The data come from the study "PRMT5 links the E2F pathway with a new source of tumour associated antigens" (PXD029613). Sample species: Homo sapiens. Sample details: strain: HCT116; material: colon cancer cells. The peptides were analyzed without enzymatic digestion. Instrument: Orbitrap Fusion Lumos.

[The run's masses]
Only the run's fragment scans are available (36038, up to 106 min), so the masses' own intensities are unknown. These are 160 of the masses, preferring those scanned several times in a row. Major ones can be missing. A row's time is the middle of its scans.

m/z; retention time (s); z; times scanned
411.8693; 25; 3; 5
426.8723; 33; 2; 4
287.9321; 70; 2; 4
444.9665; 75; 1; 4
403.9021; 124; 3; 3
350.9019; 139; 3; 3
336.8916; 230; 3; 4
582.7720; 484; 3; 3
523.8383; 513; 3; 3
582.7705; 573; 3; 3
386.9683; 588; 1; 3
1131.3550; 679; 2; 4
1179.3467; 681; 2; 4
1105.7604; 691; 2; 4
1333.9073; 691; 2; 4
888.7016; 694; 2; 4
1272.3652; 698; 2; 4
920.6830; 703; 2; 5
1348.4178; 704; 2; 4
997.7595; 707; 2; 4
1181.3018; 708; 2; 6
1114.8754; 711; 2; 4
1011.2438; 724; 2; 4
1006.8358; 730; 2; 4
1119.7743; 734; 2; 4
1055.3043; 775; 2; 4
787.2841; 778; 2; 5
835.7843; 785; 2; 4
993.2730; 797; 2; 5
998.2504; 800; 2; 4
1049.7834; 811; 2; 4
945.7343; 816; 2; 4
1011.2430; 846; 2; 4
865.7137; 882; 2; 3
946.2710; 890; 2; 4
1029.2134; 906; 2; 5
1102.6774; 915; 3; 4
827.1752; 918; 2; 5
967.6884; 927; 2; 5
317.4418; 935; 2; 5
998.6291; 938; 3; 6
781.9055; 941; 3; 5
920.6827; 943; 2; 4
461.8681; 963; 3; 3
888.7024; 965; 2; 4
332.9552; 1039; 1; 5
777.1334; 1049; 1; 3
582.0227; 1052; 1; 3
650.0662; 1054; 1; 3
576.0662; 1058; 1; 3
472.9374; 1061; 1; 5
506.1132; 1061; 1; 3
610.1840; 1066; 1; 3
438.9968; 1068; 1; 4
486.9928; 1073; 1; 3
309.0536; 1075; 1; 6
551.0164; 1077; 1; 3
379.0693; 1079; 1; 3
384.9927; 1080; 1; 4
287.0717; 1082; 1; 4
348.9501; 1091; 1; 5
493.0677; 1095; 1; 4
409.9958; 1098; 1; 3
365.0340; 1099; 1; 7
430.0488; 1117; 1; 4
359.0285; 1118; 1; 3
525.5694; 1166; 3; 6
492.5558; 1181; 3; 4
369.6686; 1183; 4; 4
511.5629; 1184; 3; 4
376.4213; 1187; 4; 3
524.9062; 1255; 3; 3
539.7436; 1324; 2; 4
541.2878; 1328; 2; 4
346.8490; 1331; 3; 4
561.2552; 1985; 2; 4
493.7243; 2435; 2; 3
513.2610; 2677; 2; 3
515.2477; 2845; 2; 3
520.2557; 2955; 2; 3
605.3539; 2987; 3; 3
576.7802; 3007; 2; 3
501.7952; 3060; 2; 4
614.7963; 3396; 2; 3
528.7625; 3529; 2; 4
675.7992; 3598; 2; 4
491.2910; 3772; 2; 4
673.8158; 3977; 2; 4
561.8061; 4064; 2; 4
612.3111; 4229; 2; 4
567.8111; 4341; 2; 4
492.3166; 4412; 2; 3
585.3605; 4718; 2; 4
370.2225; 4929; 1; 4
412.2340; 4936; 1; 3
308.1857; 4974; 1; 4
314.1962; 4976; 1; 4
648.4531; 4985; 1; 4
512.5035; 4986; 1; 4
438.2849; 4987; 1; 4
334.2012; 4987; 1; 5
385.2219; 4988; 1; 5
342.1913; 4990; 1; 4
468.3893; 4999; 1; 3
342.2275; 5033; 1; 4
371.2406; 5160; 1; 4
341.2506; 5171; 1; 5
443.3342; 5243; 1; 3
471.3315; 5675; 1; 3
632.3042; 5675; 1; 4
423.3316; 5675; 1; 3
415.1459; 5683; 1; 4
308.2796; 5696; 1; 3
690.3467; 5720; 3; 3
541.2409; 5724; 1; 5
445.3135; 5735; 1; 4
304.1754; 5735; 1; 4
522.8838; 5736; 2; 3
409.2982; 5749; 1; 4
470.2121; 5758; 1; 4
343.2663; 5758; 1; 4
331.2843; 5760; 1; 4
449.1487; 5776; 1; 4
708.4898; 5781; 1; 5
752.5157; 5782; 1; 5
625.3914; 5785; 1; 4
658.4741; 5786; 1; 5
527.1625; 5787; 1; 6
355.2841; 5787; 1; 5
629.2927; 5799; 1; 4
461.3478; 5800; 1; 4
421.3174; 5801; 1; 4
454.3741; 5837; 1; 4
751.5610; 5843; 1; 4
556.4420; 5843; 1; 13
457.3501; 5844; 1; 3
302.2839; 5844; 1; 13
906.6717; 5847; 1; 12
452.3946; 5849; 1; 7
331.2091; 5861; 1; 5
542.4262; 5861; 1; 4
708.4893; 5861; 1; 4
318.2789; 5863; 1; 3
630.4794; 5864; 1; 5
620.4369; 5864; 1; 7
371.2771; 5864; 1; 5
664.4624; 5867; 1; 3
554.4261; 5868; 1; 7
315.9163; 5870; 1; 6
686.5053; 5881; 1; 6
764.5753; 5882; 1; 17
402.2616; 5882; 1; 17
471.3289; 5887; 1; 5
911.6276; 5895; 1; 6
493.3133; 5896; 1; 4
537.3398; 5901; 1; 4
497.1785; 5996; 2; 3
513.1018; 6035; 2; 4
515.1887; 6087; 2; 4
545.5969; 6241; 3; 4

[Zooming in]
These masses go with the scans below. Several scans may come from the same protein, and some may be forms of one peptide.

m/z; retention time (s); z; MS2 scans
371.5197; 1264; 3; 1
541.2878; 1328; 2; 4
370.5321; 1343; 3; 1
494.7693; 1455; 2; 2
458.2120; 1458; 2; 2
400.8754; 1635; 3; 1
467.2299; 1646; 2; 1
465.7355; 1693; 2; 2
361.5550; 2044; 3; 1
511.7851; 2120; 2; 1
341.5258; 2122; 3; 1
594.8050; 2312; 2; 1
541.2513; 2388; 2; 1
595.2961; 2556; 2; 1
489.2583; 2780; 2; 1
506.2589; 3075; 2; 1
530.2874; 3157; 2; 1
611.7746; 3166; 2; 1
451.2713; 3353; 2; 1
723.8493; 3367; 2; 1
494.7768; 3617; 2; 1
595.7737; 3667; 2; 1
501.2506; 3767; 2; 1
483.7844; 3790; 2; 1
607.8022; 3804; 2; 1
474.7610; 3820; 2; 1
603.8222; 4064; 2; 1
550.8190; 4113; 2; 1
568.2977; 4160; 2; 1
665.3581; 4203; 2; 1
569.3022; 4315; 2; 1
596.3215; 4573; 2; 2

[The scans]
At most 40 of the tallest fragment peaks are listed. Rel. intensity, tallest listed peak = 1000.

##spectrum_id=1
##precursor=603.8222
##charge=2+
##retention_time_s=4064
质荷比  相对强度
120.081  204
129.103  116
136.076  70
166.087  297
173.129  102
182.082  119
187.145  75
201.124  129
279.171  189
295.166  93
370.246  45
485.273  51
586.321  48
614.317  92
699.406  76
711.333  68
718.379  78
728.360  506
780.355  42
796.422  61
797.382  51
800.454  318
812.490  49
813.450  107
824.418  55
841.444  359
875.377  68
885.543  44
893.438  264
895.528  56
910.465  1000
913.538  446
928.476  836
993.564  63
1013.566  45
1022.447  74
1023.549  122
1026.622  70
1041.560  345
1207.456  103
First choice: KQLDENISLF
Estimated confidence: 99%
Source protein: HEAT repeat-containing protein 1 (HEATR1, Q9H583)
What each peak is: 120.081 = immonium F, 166.087 = y1+, 173.129 = int(IS-CO), 201.124 = int(IS), 279.171 = y2+, 370.246 = b3+, 485.273 = b4+, 586.321 = a5+, 614.317 = b5+, 711.333 = b6-NH3+, 728.360 = b6+, 813.450 = a7+, 824.418 = b7-NH3+, 841.444 = b7+, 910.465 = b8-H2O+, 928.476 = b8+, 1013.566 = a9+, 1023.549 = b9-H2O+, 1041.560 = b9+
Probably co-isolated: TIDKATGILLY (2+), giving 182.082 = y1+, 295.166 = y2+, 800.454 = b8+, 913.538 = b9+, 993.564 = y9+, 1026.622 = b10+

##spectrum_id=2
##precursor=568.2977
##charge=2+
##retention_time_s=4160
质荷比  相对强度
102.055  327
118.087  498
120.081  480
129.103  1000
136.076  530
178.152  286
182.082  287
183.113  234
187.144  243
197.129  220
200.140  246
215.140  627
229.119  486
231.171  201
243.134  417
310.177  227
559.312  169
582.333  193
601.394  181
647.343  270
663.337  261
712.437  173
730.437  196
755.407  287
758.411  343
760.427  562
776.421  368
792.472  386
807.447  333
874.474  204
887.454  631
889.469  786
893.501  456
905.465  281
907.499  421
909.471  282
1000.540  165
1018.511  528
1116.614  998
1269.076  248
First choice: KIEEFLEEV
Estimated confidence: 99%
Source protein: Chloride intracellular channel protein 4 (CLIC4, Q9Y696)
What each peak is: 102.055 = immonium E, 118.087 = y1+, 120.081 = immonium F, 229.119 = y2-H2O+, 647.343 = b5+, 760.427 = b6+, 889.469 = b7+, 1018.511 = b8+

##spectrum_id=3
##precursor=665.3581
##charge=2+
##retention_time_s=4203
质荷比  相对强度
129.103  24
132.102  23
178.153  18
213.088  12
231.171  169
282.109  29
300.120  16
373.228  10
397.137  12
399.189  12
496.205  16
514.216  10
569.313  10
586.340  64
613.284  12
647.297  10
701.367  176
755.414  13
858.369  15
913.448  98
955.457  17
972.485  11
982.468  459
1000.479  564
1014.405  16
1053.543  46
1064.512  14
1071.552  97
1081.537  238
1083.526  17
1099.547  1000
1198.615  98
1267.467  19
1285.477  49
First choice: KLMNVDPDSVVL
Estimated confidence: 99%
Source protein: Growth arrest and DNA damage-inducible protein GADD45 beta (GADD45B, O75293)
What each peak is: 132.102 = y1+, 213.088 = int(DP), 231.171 = y2+, 282.109 = int(PDS-H2O), 300.120 = int(PDS), 373.228 = b3+, 399.189 = int(PDSV), 569.313 = b5-NH3+, 586.340 = b5+, 701.367 = b6+, 913.448 = b8+, 972.485 = a9+, 982.468 = b9-H2O+, 1000.479 = b9+, 1071.552 = a10+, 1081.537 = b10-H2O+, 1099.547 = b10+, 1198.615 = b11+

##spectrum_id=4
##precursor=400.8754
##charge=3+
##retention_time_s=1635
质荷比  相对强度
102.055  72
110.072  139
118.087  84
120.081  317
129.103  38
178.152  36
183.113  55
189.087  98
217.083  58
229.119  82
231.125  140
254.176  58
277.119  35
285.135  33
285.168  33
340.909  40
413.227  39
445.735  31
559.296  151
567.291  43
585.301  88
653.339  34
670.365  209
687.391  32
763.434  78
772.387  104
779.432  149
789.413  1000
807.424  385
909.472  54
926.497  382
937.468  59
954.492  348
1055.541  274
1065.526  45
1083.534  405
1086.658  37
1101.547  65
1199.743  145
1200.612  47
First choice: RQQEKHFEV
Estimated confidence: 99%
Source protein: Kinesin-like protein KIF18B (KIF18B, Q86Y91)
What each peak is: 102.055 = immonium E, 110.072 = immonium H, 118.087 = y1+, 120.081 = immonium F, 229.119 = y2-H2O+, 277.119 = int(FE), 285.135 = int(HF), 285.168 = b2+, 413.227 = b3+, 653.339 = b5-NH3+, 670.365 = b5+, 779.432 = a6+, 789.413 = b6-H2O+, 807.424 = b6+, 926.497 = a7+, 937.468 = b7-NH3+, 954.492 = b7+, 1055.541 = a8+, 1065.526 = b8-H2O+, 1083.534 = b8+, 1200.612 = prec+

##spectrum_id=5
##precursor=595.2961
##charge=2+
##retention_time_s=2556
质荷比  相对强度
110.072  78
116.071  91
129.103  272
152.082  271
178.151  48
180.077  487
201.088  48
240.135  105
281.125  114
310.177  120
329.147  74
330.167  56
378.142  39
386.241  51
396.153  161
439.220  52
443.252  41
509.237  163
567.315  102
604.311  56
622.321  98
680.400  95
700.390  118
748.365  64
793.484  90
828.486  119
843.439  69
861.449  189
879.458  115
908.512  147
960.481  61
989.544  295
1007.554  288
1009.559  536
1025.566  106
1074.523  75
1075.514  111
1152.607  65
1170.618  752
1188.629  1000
First choice: AEQLFKNENP
Estimated confidence: 90%
Source protein: Myotubularin-related protein 13 (SBF2, Q86WG5)
What each peak is: 116.071 = y1+, 201.088 = b2+, 329.147 = b3+, 748.365 = y6+, 843.439 = y7-H2O+, 861.449 = y7+, 960.481 = b8+, 1074.523 = b9+

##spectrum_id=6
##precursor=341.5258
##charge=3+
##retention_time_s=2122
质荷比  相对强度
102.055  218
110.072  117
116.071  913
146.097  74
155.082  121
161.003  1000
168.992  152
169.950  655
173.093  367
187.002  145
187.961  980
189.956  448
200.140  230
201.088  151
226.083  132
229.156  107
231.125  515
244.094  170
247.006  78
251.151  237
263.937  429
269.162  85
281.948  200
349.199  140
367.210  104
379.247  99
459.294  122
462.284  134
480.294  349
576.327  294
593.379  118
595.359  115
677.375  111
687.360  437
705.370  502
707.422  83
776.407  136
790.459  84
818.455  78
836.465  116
First choice: AENITKHLP
Estimated confidence: 99%
Source protein: Arginine--tRNA ligase, cytoplasmic (RARS1, P54136)
What each peak is: 102.055 = immonium E, 110.072 = immonium H, 116.071 = y1+, 173.093 = a2+, 201.088 = b2+, 229.156 = y2+, 595.359 = y5+, 776.407 = b7-H2O+

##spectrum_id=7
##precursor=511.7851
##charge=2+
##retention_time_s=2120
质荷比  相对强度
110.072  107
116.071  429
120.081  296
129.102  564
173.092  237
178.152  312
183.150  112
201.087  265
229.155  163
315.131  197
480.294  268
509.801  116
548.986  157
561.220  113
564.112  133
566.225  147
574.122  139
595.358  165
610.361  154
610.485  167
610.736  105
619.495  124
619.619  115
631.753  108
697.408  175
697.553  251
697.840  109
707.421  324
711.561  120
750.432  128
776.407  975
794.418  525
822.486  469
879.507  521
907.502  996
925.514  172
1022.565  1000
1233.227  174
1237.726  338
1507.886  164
The same neutral mass as scan 6, in a different charge state and at about the same time. Shared peaks include that scan's b2+, y1+, y2+ and y5+.
First choice: AENITKHLP
Estimated confidence: 99%
Source protein: Arginine--tRNA ligase, cytoplasmic (RARS1, P54136)
What each peak is: 110.072 = immonium H, 116.071 = y1+, 173.092 = a2+, 201.087 = b2+, 229.155 = y2+, 315.131 = b3+, 480.294 = int(ITKH), 595.358 = y5+, 776.407 = b7-H2O+, 794.418 = b7+, 822.486 = y7+, 879.507 = a8+, 907.502 = b8+, 1022.565 = prec+

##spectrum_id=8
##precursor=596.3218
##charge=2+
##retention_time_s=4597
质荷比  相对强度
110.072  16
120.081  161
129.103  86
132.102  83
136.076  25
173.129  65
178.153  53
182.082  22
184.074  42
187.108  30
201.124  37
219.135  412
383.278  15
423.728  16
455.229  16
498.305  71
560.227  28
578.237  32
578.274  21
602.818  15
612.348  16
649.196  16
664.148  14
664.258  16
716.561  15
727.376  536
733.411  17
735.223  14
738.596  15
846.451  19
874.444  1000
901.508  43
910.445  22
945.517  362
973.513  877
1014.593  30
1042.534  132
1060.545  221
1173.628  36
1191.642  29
First choice: RLLDGGDFVSL
Estimated confidence: 99%
Source protein: Early estrogen-induced gene 1 protein (EEIG1, Q5T9C2)
What each peak is: 120.081 = immonium F, 132.102 = y1+, 187.108 = int(VS), 201.124 = y2-H2O+, 219.135 = y2+, 383.278 = b3+, 498.305 = b4+, 612.348 = b6+, 727.376 = b7+, 846.451 = a8+, 874.444 = b8+, 945.517 = a9+, 973.513 = b9+, 1042.534 = b10-H2O+, 1060.545 = b10+, 1191.642 = prec+

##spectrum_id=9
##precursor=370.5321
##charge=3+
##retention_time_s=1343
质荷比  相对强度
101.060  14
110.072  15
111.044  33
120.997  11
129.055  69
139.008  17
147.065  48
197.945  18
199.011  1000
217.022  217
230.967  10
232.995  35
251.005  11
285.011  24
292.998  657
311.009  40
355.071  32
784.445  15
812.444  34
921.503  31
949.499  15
First choice: RERELQHAA
Estimated confidence: 40%
Source protein: Secretory carrier-associated membrane protein 3 (SCAMP3, O14828), if the peptide is right
What each peak is: 110.072 = immonium H, 784.445 = a6+, 812.444 = b6+, 921.503 = a7+, 949.499 = b7+

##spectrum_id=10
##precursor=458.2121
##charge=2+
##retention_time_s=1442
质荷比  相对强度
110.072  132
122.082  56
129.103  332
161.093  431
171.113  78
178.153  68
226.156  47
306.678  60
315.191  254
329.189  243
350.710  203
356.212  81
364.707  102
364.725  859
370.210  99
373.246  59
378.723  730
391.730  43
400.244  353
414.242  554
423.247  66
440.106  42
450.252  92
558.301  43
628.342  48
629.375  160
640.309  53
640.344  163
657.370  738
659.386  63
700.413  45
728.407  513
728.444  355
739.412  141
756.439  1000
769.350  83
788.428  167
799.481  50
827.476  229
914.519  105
First choice: AERPGEEGA
Estimated confidence: 90%
Source protein: Protein FAM83D (FAM83D, Q9H4H8)
What each peak is: 329.189 = a3+, 640.309 = b6+, 769.350 = b7+

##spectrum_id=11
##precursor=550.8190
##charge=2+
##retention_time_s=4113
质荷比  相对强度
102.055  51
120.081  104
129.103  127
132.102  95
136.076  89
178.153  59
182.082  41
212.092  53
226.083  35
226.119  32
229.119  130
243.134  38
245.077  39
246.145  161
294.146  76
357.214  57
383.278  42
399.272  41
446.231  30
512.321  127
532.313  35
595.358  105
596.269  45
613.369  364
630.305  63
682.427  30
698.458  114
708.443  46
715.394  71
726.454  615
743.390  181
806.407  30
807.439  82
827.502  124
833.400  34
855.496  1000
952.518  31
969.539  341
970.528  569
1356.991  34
First choice: RLLETLENI
Estimated confidence: 99%
Source protein: Adhesion G-protein coupled receptor F1 (ADGRF1, Q5T601)
What each peak is: 102.055 = immonium E, 132.102 = y1+, 229.119 = y2-NH3+, 243.134 = int(LE), 246.145 = y2+, 383.278 = b3+, 512.321 = b4+, 595.358 = b5-H2O+, 613.369 = b5+, 698.458 = a6+, 708.443 = b6-H2O+, 726.454 = b6+, 827.502 = a7+, 855.496 = b7+, 952.518 = b8-NH3+, 969.539 = b8+

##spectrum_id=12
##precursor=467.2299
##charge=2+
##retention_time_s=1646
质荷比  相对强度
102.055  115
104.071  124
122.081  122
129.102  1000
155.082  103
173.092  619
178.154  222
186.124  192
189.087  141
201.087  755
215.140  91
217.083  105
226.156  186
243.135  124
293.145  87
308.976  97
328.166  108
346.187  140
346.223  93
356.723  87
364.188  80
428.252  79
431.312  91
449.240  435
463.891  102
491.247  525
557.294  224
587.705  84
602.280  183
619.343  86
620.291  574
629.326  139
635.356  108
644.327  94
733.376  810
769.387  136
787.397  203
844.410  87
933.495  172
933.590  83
First choice: AELEGKESA
Estimated confidence: 99%
Source protein: Thyrotroph embryonic factor (TEF, Q10587)
What each peak is: 102.055 = immonium E, 173.092 = a2+, 186.124 = int(GK), 189.087 = int(ES-CO), 201.087 = b2+, 215.140 = int(EL-CO), 217.083 = int(ES), 243.135 = int(EL), 428.252 = int(LEGK), 491.247 = y5+, 602.280 = y6-H2O+, 620.291 = y6+, 733.376 = y7+, 844.410 = b8+

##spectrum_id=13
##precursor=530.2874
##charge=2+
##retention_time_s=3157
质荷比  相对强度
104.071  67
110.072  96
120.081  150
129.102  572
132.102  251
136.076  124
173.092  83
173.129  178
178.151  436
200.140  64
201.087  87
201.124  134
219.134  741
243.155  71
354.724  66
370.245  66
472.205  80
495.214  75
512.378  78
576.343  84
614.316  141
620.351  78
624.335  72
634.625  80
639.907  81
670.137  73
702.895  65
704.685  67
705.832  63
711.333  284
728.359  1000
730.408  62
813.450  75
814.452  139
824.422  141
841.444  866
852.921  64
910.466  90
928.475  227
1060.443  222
Against scan 1, this peptide measures about 147.07 Da lighter. Recurring here: that scan's b3+, b5+, b6+, b7+ and b8+. Shifted by that mass: scan 1's y2+ to 132.102 (y1+ here).
First choice: KQLDENISL
Estimated confidence: 99%
Source protein: HEAT repeat-containing protein 1 (HEATR1, Q9H583)
What each peak is: 132.102 = y1+, 201.124 = y2-H2O+, 219.134 = y2+, 370.245 = b3+, 472.205 = int(LDEN), 614.316 = b5+, 711.333 = b6-NH3+, 728.359 = b6+, 813.450 = a7+, 824.422 = b7-NH3+, 841.444 = b7+, 910.466 = b8-H2O+, 928.475 = b8+

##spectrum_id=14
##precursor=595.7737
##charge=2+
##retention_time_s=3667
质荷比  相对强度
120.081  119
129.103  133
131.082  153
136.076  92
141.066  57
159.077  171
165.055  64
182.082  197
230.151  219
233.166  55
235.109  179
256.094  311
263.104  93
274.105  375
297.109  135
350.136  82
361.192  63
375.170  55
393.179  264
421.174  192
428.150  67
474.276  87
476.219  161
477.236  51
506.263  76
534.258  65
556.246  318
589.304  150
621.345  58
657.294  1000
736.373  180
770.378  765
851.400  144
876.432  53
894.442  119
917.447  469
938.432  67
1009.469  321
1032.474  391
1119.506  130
First choice: ASDFITKMDY
Estimated confidence: 99%
Source protein: Gelsolin (GSN, P06396)
What each peak is: 120.081 = immonium F, 131.082 = a2+, 136.076 = immonium Y, 141.066 = b2-H2O+, 159.077 = b2+, 182.082 = y1+, 230.151 = int(TK), 235.109 = int(DF-CO), 256.094 = b3-H2O+, 263.104 = int(DF), 274.105 = b3+, 297.109 = y2+, 350.136 = int(SDF), 361.192 = int(TKM), 375.170 = int(KMD), 393.179 = a4+, 421.174 = b4+, 428.150 = y3+, 474.276 = int(ITKM), 476.219 = int(TKMD), 477.236 = int(DFIT), 506.263 = a5+, 534.258 = b5+, 556.246 = y4+, 657.294 = y5+, 770.378 = y6+, 876.432 = b8-H2O+, 894.442 = b8+, 917.447 = y7+, 1009.469 = b9+, 1032.474 = y8+, 1119.506 = y9+

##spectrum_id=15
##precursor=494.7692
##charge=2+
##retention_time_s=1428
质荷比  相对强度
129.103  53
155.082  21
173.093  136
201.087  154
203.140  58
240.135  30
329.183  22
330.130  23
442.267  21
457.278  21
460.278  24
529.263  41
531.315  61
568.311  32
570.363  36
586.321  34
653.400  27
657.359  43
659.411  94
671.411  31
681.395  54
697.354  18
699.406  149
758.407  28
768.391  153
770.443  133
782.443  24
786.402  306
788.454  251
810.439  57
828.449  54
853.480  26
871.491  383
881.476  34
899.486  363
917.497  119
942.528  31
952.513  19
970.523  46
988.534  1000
First choice: AEEKAKEIA
Estimated confidence: 99%
Source protein: MORF4 family-associated protein 1-like 1 (MRFAP1L1, Q96HT8) (or a close relative)
What each peak is: 173.093 = a2+, 201.087 = b2+, 203.140 = y2+, 329.183 = b6++, 330.130 = b3+, 442.267 = y4-H2O+, 457.278 = int(EKAK), 460.278 = y4+, 529.263 = b5+, 531.315 = y5+, 657.359 = b6+, 659.411 = y6+, 758.407 = a7+, 768.391 = b7-H2O+, 770.443 = y7-H2O+, 786.402 = b7+, 788.454 = y7+, 871.491 = a8+, 881.476 = b8-H2O+, 899.486 = b8+, 917.497 = y8+, 988.534 = prec+

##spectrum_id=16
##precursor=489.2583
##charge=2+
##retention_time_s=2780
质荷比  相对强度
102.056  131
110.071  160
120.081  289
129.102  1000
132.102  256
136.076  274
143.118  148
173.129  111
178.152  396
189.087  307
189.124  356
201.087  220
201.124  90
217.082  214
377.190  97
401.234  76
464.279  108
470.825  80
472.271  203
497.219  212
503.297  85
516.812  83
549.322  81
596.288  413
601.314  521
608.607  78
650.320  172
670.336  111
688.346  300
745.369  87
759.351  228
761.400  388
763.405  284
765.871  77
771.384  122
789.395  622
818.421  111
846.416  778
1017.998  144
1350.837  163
First choice: RLMAESTGL
Estimated confidence: 99%
Source protein: TAF6-like RNA polymerase II p300/CBP-associated factor-associated factor 65 kDa subunit 6L (TAF6L, Q9Y6J9)
What each peak is: 102.056 = immonium E, 132.102 = y1+, 189.124 = y2+, 401.234 = b3+, 472.271 = b4+, 601.314 = b5+, 670.336 = b6-H2O+, 688.346 = b6+, 761.400 = a7+, 771.384 = b7-H2O+, 789.395 = b7+, 818.421 = a8+, 846.416 = b8+

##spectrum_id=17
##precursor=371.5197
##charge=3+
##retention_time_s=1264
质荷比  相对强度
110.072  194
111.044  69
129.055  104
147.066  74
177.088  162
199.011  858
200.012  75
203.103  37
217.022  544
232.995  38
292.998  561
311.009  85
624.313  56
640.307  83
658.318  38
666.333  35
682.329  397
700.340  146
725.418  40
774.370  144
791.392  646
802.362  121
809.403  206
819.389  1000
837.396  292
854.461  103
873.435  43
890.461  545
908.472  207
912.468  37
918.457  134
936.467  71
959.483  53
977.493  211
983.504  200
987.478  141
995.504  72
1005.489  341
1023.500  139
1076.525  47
First choice: EEERRHVSA
Estimated confidence: 99%
Source protein: Catenin delta-1 (CTNND1, O60716)
What each peak is: 110.072 = immonium H, 177.088 = y2+, 682.329 = b5-H2O+, 700.340 = b5+, 725.418 = y6+, 809.403 = a6+, 819.389 = b6-H2O+, 837.396 = b6+, 854.461 = y7+, 908.472 = a7+, 918.457 = b7-H2O+, 936.467 = b7+, 983.504 = y8+, 995.504 = a8+, 1005.489 = b8-H2O+, 1023.500 = b8+

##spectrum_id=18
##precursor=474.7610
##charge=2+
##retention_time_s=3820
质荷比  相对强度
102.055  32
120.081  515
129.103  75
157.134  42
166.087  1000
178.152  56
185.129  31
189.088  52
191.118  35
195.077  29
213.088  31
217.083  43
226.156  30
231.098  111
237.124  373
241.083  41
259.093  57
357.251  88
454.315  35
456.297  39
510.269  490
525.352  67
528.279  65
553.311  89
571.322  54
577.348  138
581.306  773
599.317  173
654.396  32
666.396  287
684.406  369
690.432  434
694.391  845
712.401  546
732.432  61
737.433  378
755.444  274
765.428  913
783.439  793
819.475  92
First choice: EELRALAF
Estimated confidence: 99%
Source protein: Protein furry homolog-like (FRYL, O94915)
What each peak is: 102.055 = a1+, 120.081 = immonium F, 157.134 = int(AL-CO), 166.087 = y1+, 185.129 = int(AL), 231.098 = a2+, 237.124 = y2+, 241.083 = b2-H2O+, 259.093 = b2+, 454.315 = int(LRAL), 510.269 = b4-H2O+, 528.279 = b4+, 571.322 = a5+, 577.348 = y5+, 581.306 = b5-H2O+, 599.317 = b5+, 684.406 = a6+, 690.432 = y6+, 694.391 = b6-H2O+, 712.401 = b6+, 755.444 = a7+, 765.428 = b7-H2O+, 783.439 = b7+, 819.475 = y7+

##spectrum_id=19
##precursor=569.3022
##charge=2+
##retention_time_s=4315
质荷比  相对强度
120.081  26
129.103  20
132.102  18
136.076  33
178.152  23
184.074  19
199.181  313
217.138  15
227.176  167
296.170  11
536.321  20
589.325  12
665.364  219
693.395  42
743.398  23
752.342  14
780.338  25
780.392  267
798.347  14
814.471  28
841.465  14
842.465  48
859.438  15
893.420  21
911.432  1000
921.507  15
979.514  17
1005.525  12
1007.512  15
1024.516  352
First choice: ILMDERTFL
Estimated confidence: 99%
Source protein: Ubiquitin carboxyl-terminal hydrolase 34 (USP34, Q70CQ2)
What each peak is: 120.081 = immonium F, 132.102 = y1+, 199.181 = a2+, 227.176 = b2+, 536.321 = y4+, 665.364 = y5+, 780.392 = y6+, 859.438 = b7+, 893.420 = y7-H2O+, 911.432 = y7+, 1024.516 = y8+

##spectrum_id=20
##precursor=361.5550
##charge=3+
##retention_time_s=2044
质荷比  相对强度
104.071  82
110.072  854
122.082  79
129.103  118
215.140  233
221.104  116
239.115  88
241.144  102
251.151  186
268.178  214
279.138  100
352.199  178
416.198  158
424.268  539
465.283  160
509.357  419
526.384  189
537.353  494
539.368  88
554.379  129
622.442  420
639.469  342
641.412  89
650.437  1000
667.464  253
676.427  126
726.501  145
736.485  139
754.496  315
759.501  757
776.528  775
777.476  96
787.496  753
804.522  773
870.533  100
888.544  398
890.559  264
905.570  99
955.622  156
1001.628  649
First choice: KRVGLIHM[+15.9949]L
Estimated confidence: 90%
Source protein: Chitinase domain-containing protein 1 (CHID1, Q9BWS9)
What each peak is: 110.072 = immonium H, 215.140 = y2-CH4SO+, 251.151 = int(IH), 268.178 = b2-NH3+, 279.138 = y2+, 352.199 = y3-CH4SO+, 416.198 = y3+, 424.268 = b4-NH3+, 465.283 = y4-CH4SO+, 526.384 = a5+, 537.353 = b5-NH3+, 554.379 = b5+, 639.469 = a6+, 650.437 = b6-NH3+, 667.464 = b6+, 776.528 = a7+, 787.496 = b7-NH3+, 804.522 = b7+, 890.559 = y8-CH4SO+

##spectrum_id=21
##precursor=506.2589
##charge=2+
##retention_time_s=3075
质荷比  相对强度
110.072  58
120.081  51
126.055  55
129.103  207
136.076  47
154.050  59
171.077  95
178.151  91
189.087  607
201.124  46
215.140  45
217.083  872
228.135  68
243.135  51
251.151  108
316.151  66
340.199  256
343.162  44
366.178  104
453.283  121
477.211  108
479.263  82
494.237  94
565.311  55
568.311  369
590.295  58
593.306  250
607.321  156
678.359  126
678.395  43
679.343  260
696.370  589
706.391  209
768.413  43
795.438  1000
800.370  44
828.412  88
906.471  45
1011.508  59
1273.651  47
First choice: SEVQDLHLA
Estimated confidence: 99%
Source protein: Membrane-bound acylglycerophosphatidylinositol O-acyltransferase MBOAT7 (MBOAT7, Q96N66)
What each peak is: 110.072 = immonium H, 189.087 = a2+, 217.083 = b2+, 228.135 = int(VQ), 251.151 = int(LH), 316.151 = b3+, 340.199 = y3+, 343.162 = int(VQD), 366.178 = int(DLH), 453.283 = y4+, 479.263 = int(DLHL), 494.237 = int(QDLH), 568.311 = y5+, 678.359 = y6-H2O+, 679.343 = y6-NH3+, 696.370 = y6+, 795.438 = y7+, 906.471 = y8-H2O+, 1011.508 = prec+

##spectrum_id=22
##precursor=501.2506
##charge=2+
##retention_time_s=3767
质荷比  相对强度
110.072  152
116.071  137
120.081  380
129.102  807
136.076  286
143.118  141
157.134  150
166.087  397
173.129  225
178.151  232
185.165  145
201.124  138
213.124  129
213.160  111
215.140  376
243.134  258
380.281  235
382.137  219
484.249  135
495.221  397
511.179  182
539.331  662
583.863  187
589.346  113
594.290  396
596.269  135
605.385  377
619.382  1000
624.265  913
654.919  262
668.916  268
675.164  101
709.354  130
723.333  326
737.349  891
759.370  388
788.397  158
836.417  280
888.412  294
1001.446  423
First choice: LEDEHLVF
Estimated confidence: 99%
Source protein: Thiosulfate:glutathione sulfurtransferase (TSTD1, Q8NFU3)
What each peak is: 110.072 = immonium H, 120.081 = immonium F, 166.087 = y1+, 215.140 = a2+, 243.134 = b2+, 382.137 = int(DEH), 495.221 = int(DEHL), 511.179 = int(EDEH), 596.269 = a5+, 624.265 = b5+, 709.354 = a6+, 737.349 = b6+, 759.370 = y6+, 836.417 = b7+, 888.412 = y7+

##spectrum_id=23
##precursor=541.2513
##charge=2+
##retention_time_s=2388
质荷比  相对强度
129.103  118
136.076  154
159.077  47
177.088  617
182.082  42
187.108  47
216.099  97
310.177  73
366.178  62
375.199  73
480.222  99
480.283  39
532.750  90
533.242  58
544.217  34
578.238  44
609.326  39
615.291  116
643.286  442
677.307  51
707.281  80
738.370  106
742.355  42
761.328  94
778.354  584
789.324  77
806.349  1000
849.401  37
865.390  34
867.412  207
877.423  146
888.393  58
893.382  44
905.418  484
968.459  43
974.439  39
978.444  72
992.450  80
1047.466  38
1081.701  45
First choice: VEHNYYVSA
Estimated confidence: 99%
Source protein: Discoidin, CUB and LCCL domain-containing protein 2 (DCBLD2, Q96PD2)
What each peak is: 136.076 = immonium Y, 159.077 = y2-H2O+, 177.088 = y2+, 187.108 = int(VS), 366.178 = b3+, 480.222 = b4+, 544.217 = int(EHNY), 578.238 = int(HNYY), 615.291 = a5+, 643.286 = b5+, 778.354 = a6+, 789.324 = b6-NH3+, 806.349 = b6+, 877.423 = a7+, 888.393 = b7-NH3+, 905.418 = b7+, 974.439 = b8-H2O+, 992.450 = b8+
Probably co-isolated: NTEEEGLKY (2+), giving 182.082 = y1+, 216.099 = b2+, 310.177 = y2+, 480.283 = y4+, 609.326 = y5+, 738.370 = y6+, 867.412 = y7+, 968.459 = y8+

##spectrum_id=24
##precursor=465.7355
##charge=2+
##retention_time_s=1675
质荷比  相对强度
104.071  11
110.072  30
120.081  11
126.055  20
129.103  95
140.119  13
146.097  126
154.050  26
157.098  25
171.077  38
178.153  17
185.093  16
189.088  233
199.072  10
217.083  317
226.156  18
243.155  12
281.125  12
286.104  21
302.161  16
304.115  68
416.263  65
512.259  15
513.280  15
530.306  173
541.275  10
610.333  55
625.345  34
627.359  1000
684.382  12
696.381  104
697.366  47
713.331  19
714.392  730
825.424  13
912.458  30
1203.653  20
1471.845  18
First choice: SESPNGRIA
Estimated confidence: 99%
Source protein: Lipid droplet-associated hydrolase (LDAH, Q9H6V9)
What each peak is: 157.098 = int(SP-CO), 185.093 = int(SP), 189.088 = a2+, 199.072 = b2-H2O+, 217.083 = b2+, 286.104 = b3-H2O+, 304.115 = b3+, 416.263 = y4+, 513.280 = y5-NH3+, 530.306 = y5+, 610.333 = y6-NH3+, 627.359 = y6+, 696.381 = y7-H2O+, 697.366 = y7-NH3+, 714.392 = y7+, 825.424 = y8-H2O+

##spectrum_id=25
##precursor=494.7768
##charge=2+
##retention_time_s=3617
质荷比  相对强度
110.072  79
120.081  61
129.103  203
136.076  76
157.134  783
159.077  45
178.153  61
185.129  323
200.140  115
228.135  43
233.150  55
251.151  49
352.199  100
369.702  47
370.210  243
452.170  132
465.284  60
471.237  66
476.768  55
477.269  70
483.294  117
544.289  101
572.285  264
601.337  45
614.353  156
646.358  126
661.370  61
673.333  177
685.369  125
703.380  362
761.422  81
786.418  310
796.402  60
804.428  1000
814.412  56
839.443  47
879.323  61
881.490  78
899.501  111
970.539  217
First choice: ALTGYLHTI
Estimated confidence: 99%
Source protein: FAST kinase domain-containing protein 2, mitochondrial (FASTKD2, Q9NYY8)
What each peak is: 110.072 = immonium H, 136.076 = immonium Y, 157.134 = a2+, 159.077 = int(TG), 185.129 = b2+, 233.150 = y2+, 251.151 = int(LH), 352.199 = y3-H2O+, 369.702 = b7-H2O++, 370.210 = y3+, 465.284 = y4-H2O+, 471.237 = int(GYLH), 483.294 = y4+, 601.337 = b6-H2O+, 646.358 = y5+, 685.369 = y6-H2O+, 703.380 = y6+, 786.418 = y7-H2O+, 804.428 = y7+, 839.443 = b8-H2O+, 899.501 = y8-H2O+

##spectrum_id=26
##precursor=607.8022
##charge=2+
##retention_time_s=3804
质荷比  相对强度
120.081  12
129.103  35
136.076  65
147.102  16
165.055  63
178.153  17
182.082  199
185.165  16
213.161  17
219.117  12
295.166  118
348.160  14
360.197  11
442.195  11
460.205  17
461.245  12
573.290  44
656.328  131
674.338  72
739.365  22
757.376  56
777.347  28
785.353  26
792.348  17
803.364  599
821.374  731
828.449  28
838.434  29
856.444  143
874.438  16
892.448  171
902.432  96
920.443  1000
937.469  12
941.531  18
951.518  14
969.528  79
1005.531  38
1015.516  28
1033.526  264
First choice: KTDDLTM[+15.9949]VLY
Estimated confidence: 99%
Source protein: Intermembrane lipid transfer protein VPS13A (VPS13A, Q96RL7)
What each peak is: 136.076 = immonium Y, 182.082 = y1+, 185.165 = int(VL-CO), 213.161 = int(VL), 295.166 = y2+, 348.160 = int(TM[+15.9949]V), 360.197 = int(M[+15.9949]VL), 442.195 = b4-H2O+, 460.205 = b4+, 461.245 = int(LTM[+15.9949]V), 573.290 = b5+, 656.328 = b6-H2O+, 674.338 = b6+, 757.376 = b7-CH4SO+, 803.364 = b7-H2O+, 821.374 = b7+, 856.444 = b8-CH4SO+, 892.448 = a8+, 902.432 = b8-H2O+, 920.443 = b8+, 969.528 = b9-CH4SO+, 1005.531 = a9+, 1015.516 = b9-H2O+, 1033.526 = b9+

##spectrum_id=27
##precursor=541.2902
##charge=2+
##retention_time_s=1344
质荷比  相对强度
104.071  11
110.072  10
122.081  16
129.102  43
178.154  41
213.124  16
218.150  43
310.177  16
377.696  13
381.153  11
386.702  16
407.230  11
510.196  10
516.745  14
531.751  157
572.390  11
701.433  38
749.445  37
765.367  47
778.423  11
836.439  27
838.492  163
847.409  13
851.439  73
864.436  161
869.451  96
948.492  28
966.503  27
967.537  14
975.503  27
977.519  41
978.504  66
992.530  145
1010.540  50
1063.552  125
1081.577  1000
First choice: NEHERVVKA
Estimated confidence: 99%
Source protein: Catenin delta-1 (CTNND1, O60716)
What each peak is: 110.072 = immonium H, 218.150 = y2+, 381.153 = b3+, 510.196 = b4+, 572.390 = y5+, 701.433 = y6+, 765.367 = b6+, 836.439 = a7+, 838.492 = y7+, 847.409 = b7-NH3+, 864.436 = b7+, 967.537 = y8+, 975.503 = b8-NH3+, 992.530 = b8+, 1081.577 = prec+

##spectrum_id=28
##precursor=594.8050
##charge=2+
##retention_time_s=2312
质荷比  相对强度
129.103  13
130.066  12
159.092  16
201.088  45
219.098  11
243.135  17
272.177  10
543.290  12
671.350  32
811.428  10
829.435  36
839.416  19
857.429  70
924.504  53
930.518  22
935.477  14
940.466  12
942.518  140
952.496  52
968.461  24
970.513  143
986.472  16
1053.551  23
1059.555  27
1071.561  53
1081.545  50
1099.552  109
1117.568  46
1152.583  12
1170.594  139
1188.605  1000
First choice: EERKQWLEA
Estimated confidence: 99%
Source protein: Rho GTPase-activating protein 10 (ARHGAP10, A1A4S6)
What each peak is: 159.092 = immonium W, 201.088 = y2-H2O+, 219.098 = y2+, 543.290 = b4+, 671.350 = b5+, 829.435 = a6+, 839.416 = b6-H2O+, 857.429 = b6+, 930.518 = y7+, 942.518 = a7+, 952.496 = b7-H2O+, 970.513 = b7+, 1059.555 = y8+, 1071.561 = a8+, 1081.545 = b8-H2O+, 1099.552 = b8+, 1188.605 = prec+

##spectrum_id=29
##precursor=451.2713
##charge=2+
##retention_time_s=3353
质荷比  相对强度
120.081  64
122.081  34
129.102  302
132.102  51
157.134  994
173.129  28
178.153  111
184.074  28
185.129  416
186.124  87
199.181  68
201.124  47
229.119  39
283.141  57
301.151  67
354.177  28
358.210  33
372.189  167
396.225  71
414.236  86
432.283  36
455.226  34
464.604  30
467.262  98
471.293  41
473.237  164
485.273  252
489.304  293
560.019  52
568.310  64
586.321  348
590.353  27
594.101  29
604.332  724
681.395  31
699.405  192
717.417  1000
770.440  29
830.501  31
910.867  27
First choice: ALLDGKATL
Estimated confidence: 98%
Source protein: Oxysterol-binding protein-related protein 5 (OSBPL5, Q9H0X9)
What each peak is: 132.102 = y1+, 157.134 = a2+, 185.129 = b2+, 186.124 = int(GK), 201.124 = int(LD-CO), 229.119 = int(LD), 301.151 = int(DGK), 358.210 = int(GKAT), 372.189 = int(DGKA), 414.236 = int(LDGK), 432.283 = y4+, 471.293 = y5-H2O+, 489.304 = y5+, 586.321 = y6-H2O+, 604.332 = y6+, 699.405 = y7-H2O+, 717.417 = y7+, 770.440 = b8+, 830.501 = y8+

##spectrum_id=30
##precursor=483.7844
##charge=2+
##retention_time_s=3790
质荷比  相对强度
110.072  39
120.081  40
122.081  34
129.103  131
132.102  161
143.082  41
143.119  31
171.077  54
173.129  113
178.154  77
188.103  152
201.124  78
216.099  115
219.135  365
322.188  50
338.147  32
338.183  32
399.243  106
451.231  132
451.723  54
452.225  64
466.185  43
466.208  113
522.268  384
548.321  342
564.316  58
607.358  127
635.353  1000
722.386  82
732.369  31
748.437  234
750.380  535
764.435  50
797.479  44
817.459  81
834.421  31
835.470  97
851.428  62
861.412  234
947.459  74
First choice: ALHEAILSI
Estimated confidence: 95%
Source protein: Oxysterol-binding protein-related protein 5 (OSBPL5, Q9H0X9)
What each peak is: 110.072 = immonium H, 132.102 = y1+, 201.124 = y2-H2O+, 219.135 = y2+, 322.188 = b3+, 338.147 = int(HEA), 451.231 = b4+, 522.268 = b5+, 607.358 = a6+, 635.353 = b6+, 748.437 = b7+, 764.435 = y7-H2O+, 817.459 = b8-H2O+, 835.470 = b8+

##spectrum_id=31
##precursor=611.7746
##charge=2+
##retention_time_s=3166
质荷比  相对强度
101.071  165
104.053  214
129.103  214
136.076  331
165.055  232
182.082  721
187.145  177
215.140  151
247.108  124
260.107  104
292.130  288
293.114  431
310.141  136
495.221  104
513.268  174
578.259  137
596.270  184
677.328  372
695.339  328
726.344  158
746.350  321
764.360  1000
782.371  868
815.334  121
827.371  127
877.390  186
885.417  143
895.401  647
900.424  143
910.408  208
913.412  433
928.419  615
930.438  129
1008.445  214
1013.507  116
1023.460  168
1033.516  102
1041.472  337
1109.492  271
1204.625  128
First choice: ELDHTVSMQY
Estimated confidence: 99%
Source protein: LIM domain kinase 2 (LIMK2, P53671)
What each peak is: 101.071 = immonium Q, 104.053 = immonium M, 136.076 = immonium Y, 182.082 = y1+, 215.140 = a2+, 260.107 = int(MQ), 292.130 = y2-H2O+, 293.114 = y2-NH3+, 310.141 = y2+, 495.221 = b4+, 578.259 = b5-H2O+, 596.270 = b5+, 677.328 = b6-H2O+, 695.339 = b6+, 764.360 = b7-H2O+, 782.371 = b7+, 885.417 = a8+, 895.401 = b8-H2O+, 913.412 = b8+, 1023.460 = b9-H2O+, 1041.472 = b9+

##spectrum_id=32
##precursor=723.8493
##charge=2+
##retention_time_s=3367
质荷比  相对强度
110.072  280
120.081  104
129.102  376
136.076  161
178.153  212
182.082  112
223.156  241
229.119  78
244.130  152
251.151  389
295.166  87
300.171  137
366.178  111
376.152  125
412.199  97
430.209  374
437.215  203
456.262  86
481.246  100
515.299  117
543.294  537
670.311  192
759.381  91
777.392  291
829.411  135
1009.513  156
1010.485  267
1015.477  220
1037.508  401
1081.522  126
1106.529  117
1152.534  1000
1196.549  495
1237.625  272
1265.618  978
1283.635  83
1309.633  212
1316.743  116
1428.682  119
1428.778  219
First choice: HLDAPKDPYDLY
Estimated confidence: 99%
Source protein: Golgi-associated olfactory signaling regulator (GFY, I3L273)
What each peak is: 110.072 = immonium H, 136.076 = immonium Y, 182.082 = y1+, 223.156 = a2+, 229.119 = int(LD), 244.130 = int(KD), 251.151 = b2+, 295.166 = y2+, 366.178 = b3+, 376.152 = int(DPY), 437.215 = b4+, 670.311 = y5+, 759.381 = b7-H2O+, 777.392 = b7+, 1009.513 = a9+, 1010.485 = y8+, 1037.508 = b9+, 1081.522 = y9+, 1152.534 = b10+, 1196.549 = y10+, 1237.625 = a11+, 1265.618 = b11+, 1309.633 = y11+

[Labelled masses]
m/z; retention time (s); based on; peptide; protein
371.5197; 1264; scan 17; EEERRHVSA; CTNND1
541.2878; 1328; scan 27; NEHERVVKA; CTNND1
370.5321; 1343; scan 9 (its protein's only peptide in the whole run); RERELQHAA (only a guess); SCAMP3, if the peptide is right (rests on one peptide)
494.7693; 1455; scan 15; AEEKAKEIA; MRFAP1L1 (or a close relative)
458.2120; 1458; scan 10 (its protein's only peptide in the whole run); AERPGEEGA; FAM83D (rests on one peptide)
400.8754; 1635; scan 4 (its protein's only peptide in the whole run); RQQEKHFEV; KIF18B (rests on one peptide)
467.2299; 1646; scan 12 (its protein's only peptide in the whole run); AELEGKESA; TEF (rests on one peptide)
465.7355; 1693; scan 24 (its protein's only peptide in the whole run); SESPNGRIA; LDAH (rests on one peptide)
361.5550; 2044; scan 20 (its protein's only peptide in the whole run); KRVGLIHM[+15.9949]L; CHID1 (rests on one peptide)
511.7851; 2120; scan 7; AENITKHLP; RARS1
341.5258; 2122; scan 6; AENITKHLP; RARS1
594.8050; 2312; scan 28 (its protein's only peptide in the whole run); EERKQWLEA; ARHGAP10 (rests on one peptide)
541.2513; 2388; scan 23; VEHNYYVSA; DCBLD2
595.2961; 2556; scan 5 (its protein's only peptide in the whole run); AEQLFKNENP; SBF2 (rests on one peptide)
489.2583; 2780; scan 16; RLMAESTGL; TAF6L
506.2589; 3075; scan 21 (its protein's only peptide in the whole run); SEVQDLHLA; MBOAT7 (rests on one peptide)
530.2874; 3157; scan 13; KQLDENISL; HEATR1
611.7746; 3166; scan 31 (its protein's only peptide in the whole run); ELDHTVSMQY; LIMK2 (rests on one peptide)
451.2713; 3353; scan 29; ALLDGKATL; OSBPL5
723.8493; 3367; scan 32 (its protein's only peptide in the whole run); HLDAPKDPYDLY; GFY (rests on one peptide)
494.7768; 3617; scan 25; ALTGYLHTI; FASTKD2
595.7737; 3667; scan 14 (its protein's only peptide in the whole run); ASDFITKMDY; GSN (rests on one peptide)
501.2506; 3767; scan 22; LEDEHLVF; TSTD1
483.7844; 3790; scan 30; ALHEAILSI; OSBPL5
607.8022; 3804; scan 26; KTDDLTM[+15.9949]VLY; VPS13A
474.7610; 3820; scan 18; EELRALAF; FRYL
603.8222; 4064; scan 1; KQLDENISLF; HEATR1
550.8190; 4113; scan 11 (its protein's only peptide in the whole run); RLLETLENI; ADGRF1 (rests on one peptide)
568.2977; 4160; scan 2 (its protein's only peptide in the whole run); KIEEFLEEV; CLIC4 (rests on one peptide)
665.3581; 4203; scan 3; KLMNVDPDSVVL; GADD45B
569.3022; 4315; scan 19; ILMDERTFL; USP34
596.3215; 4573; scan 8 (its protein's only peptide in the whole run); RLLDGGDFVSL; EEIG1 (rests on one peptide)

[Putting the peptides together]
- Scans 1 and 13: 2 peptides of HEAT repeat-containing protein 1 (HEATR1, Q9H583). These scans cover residues 88-97 of its 2144 residues.
- Scans 17 and 27: 2 peptides of Catenin delta-1 (CTNND1, O60716). These scans cover residues 31-39 and 721-729 of its 968 residues.
- Scans 29 and 30: 2 peptides of Oxysterol-binding protein-related protein 5 (OSBPL5, Q9H0X9). These scans cover residues 513-521 and 817-825 of its 879 residues.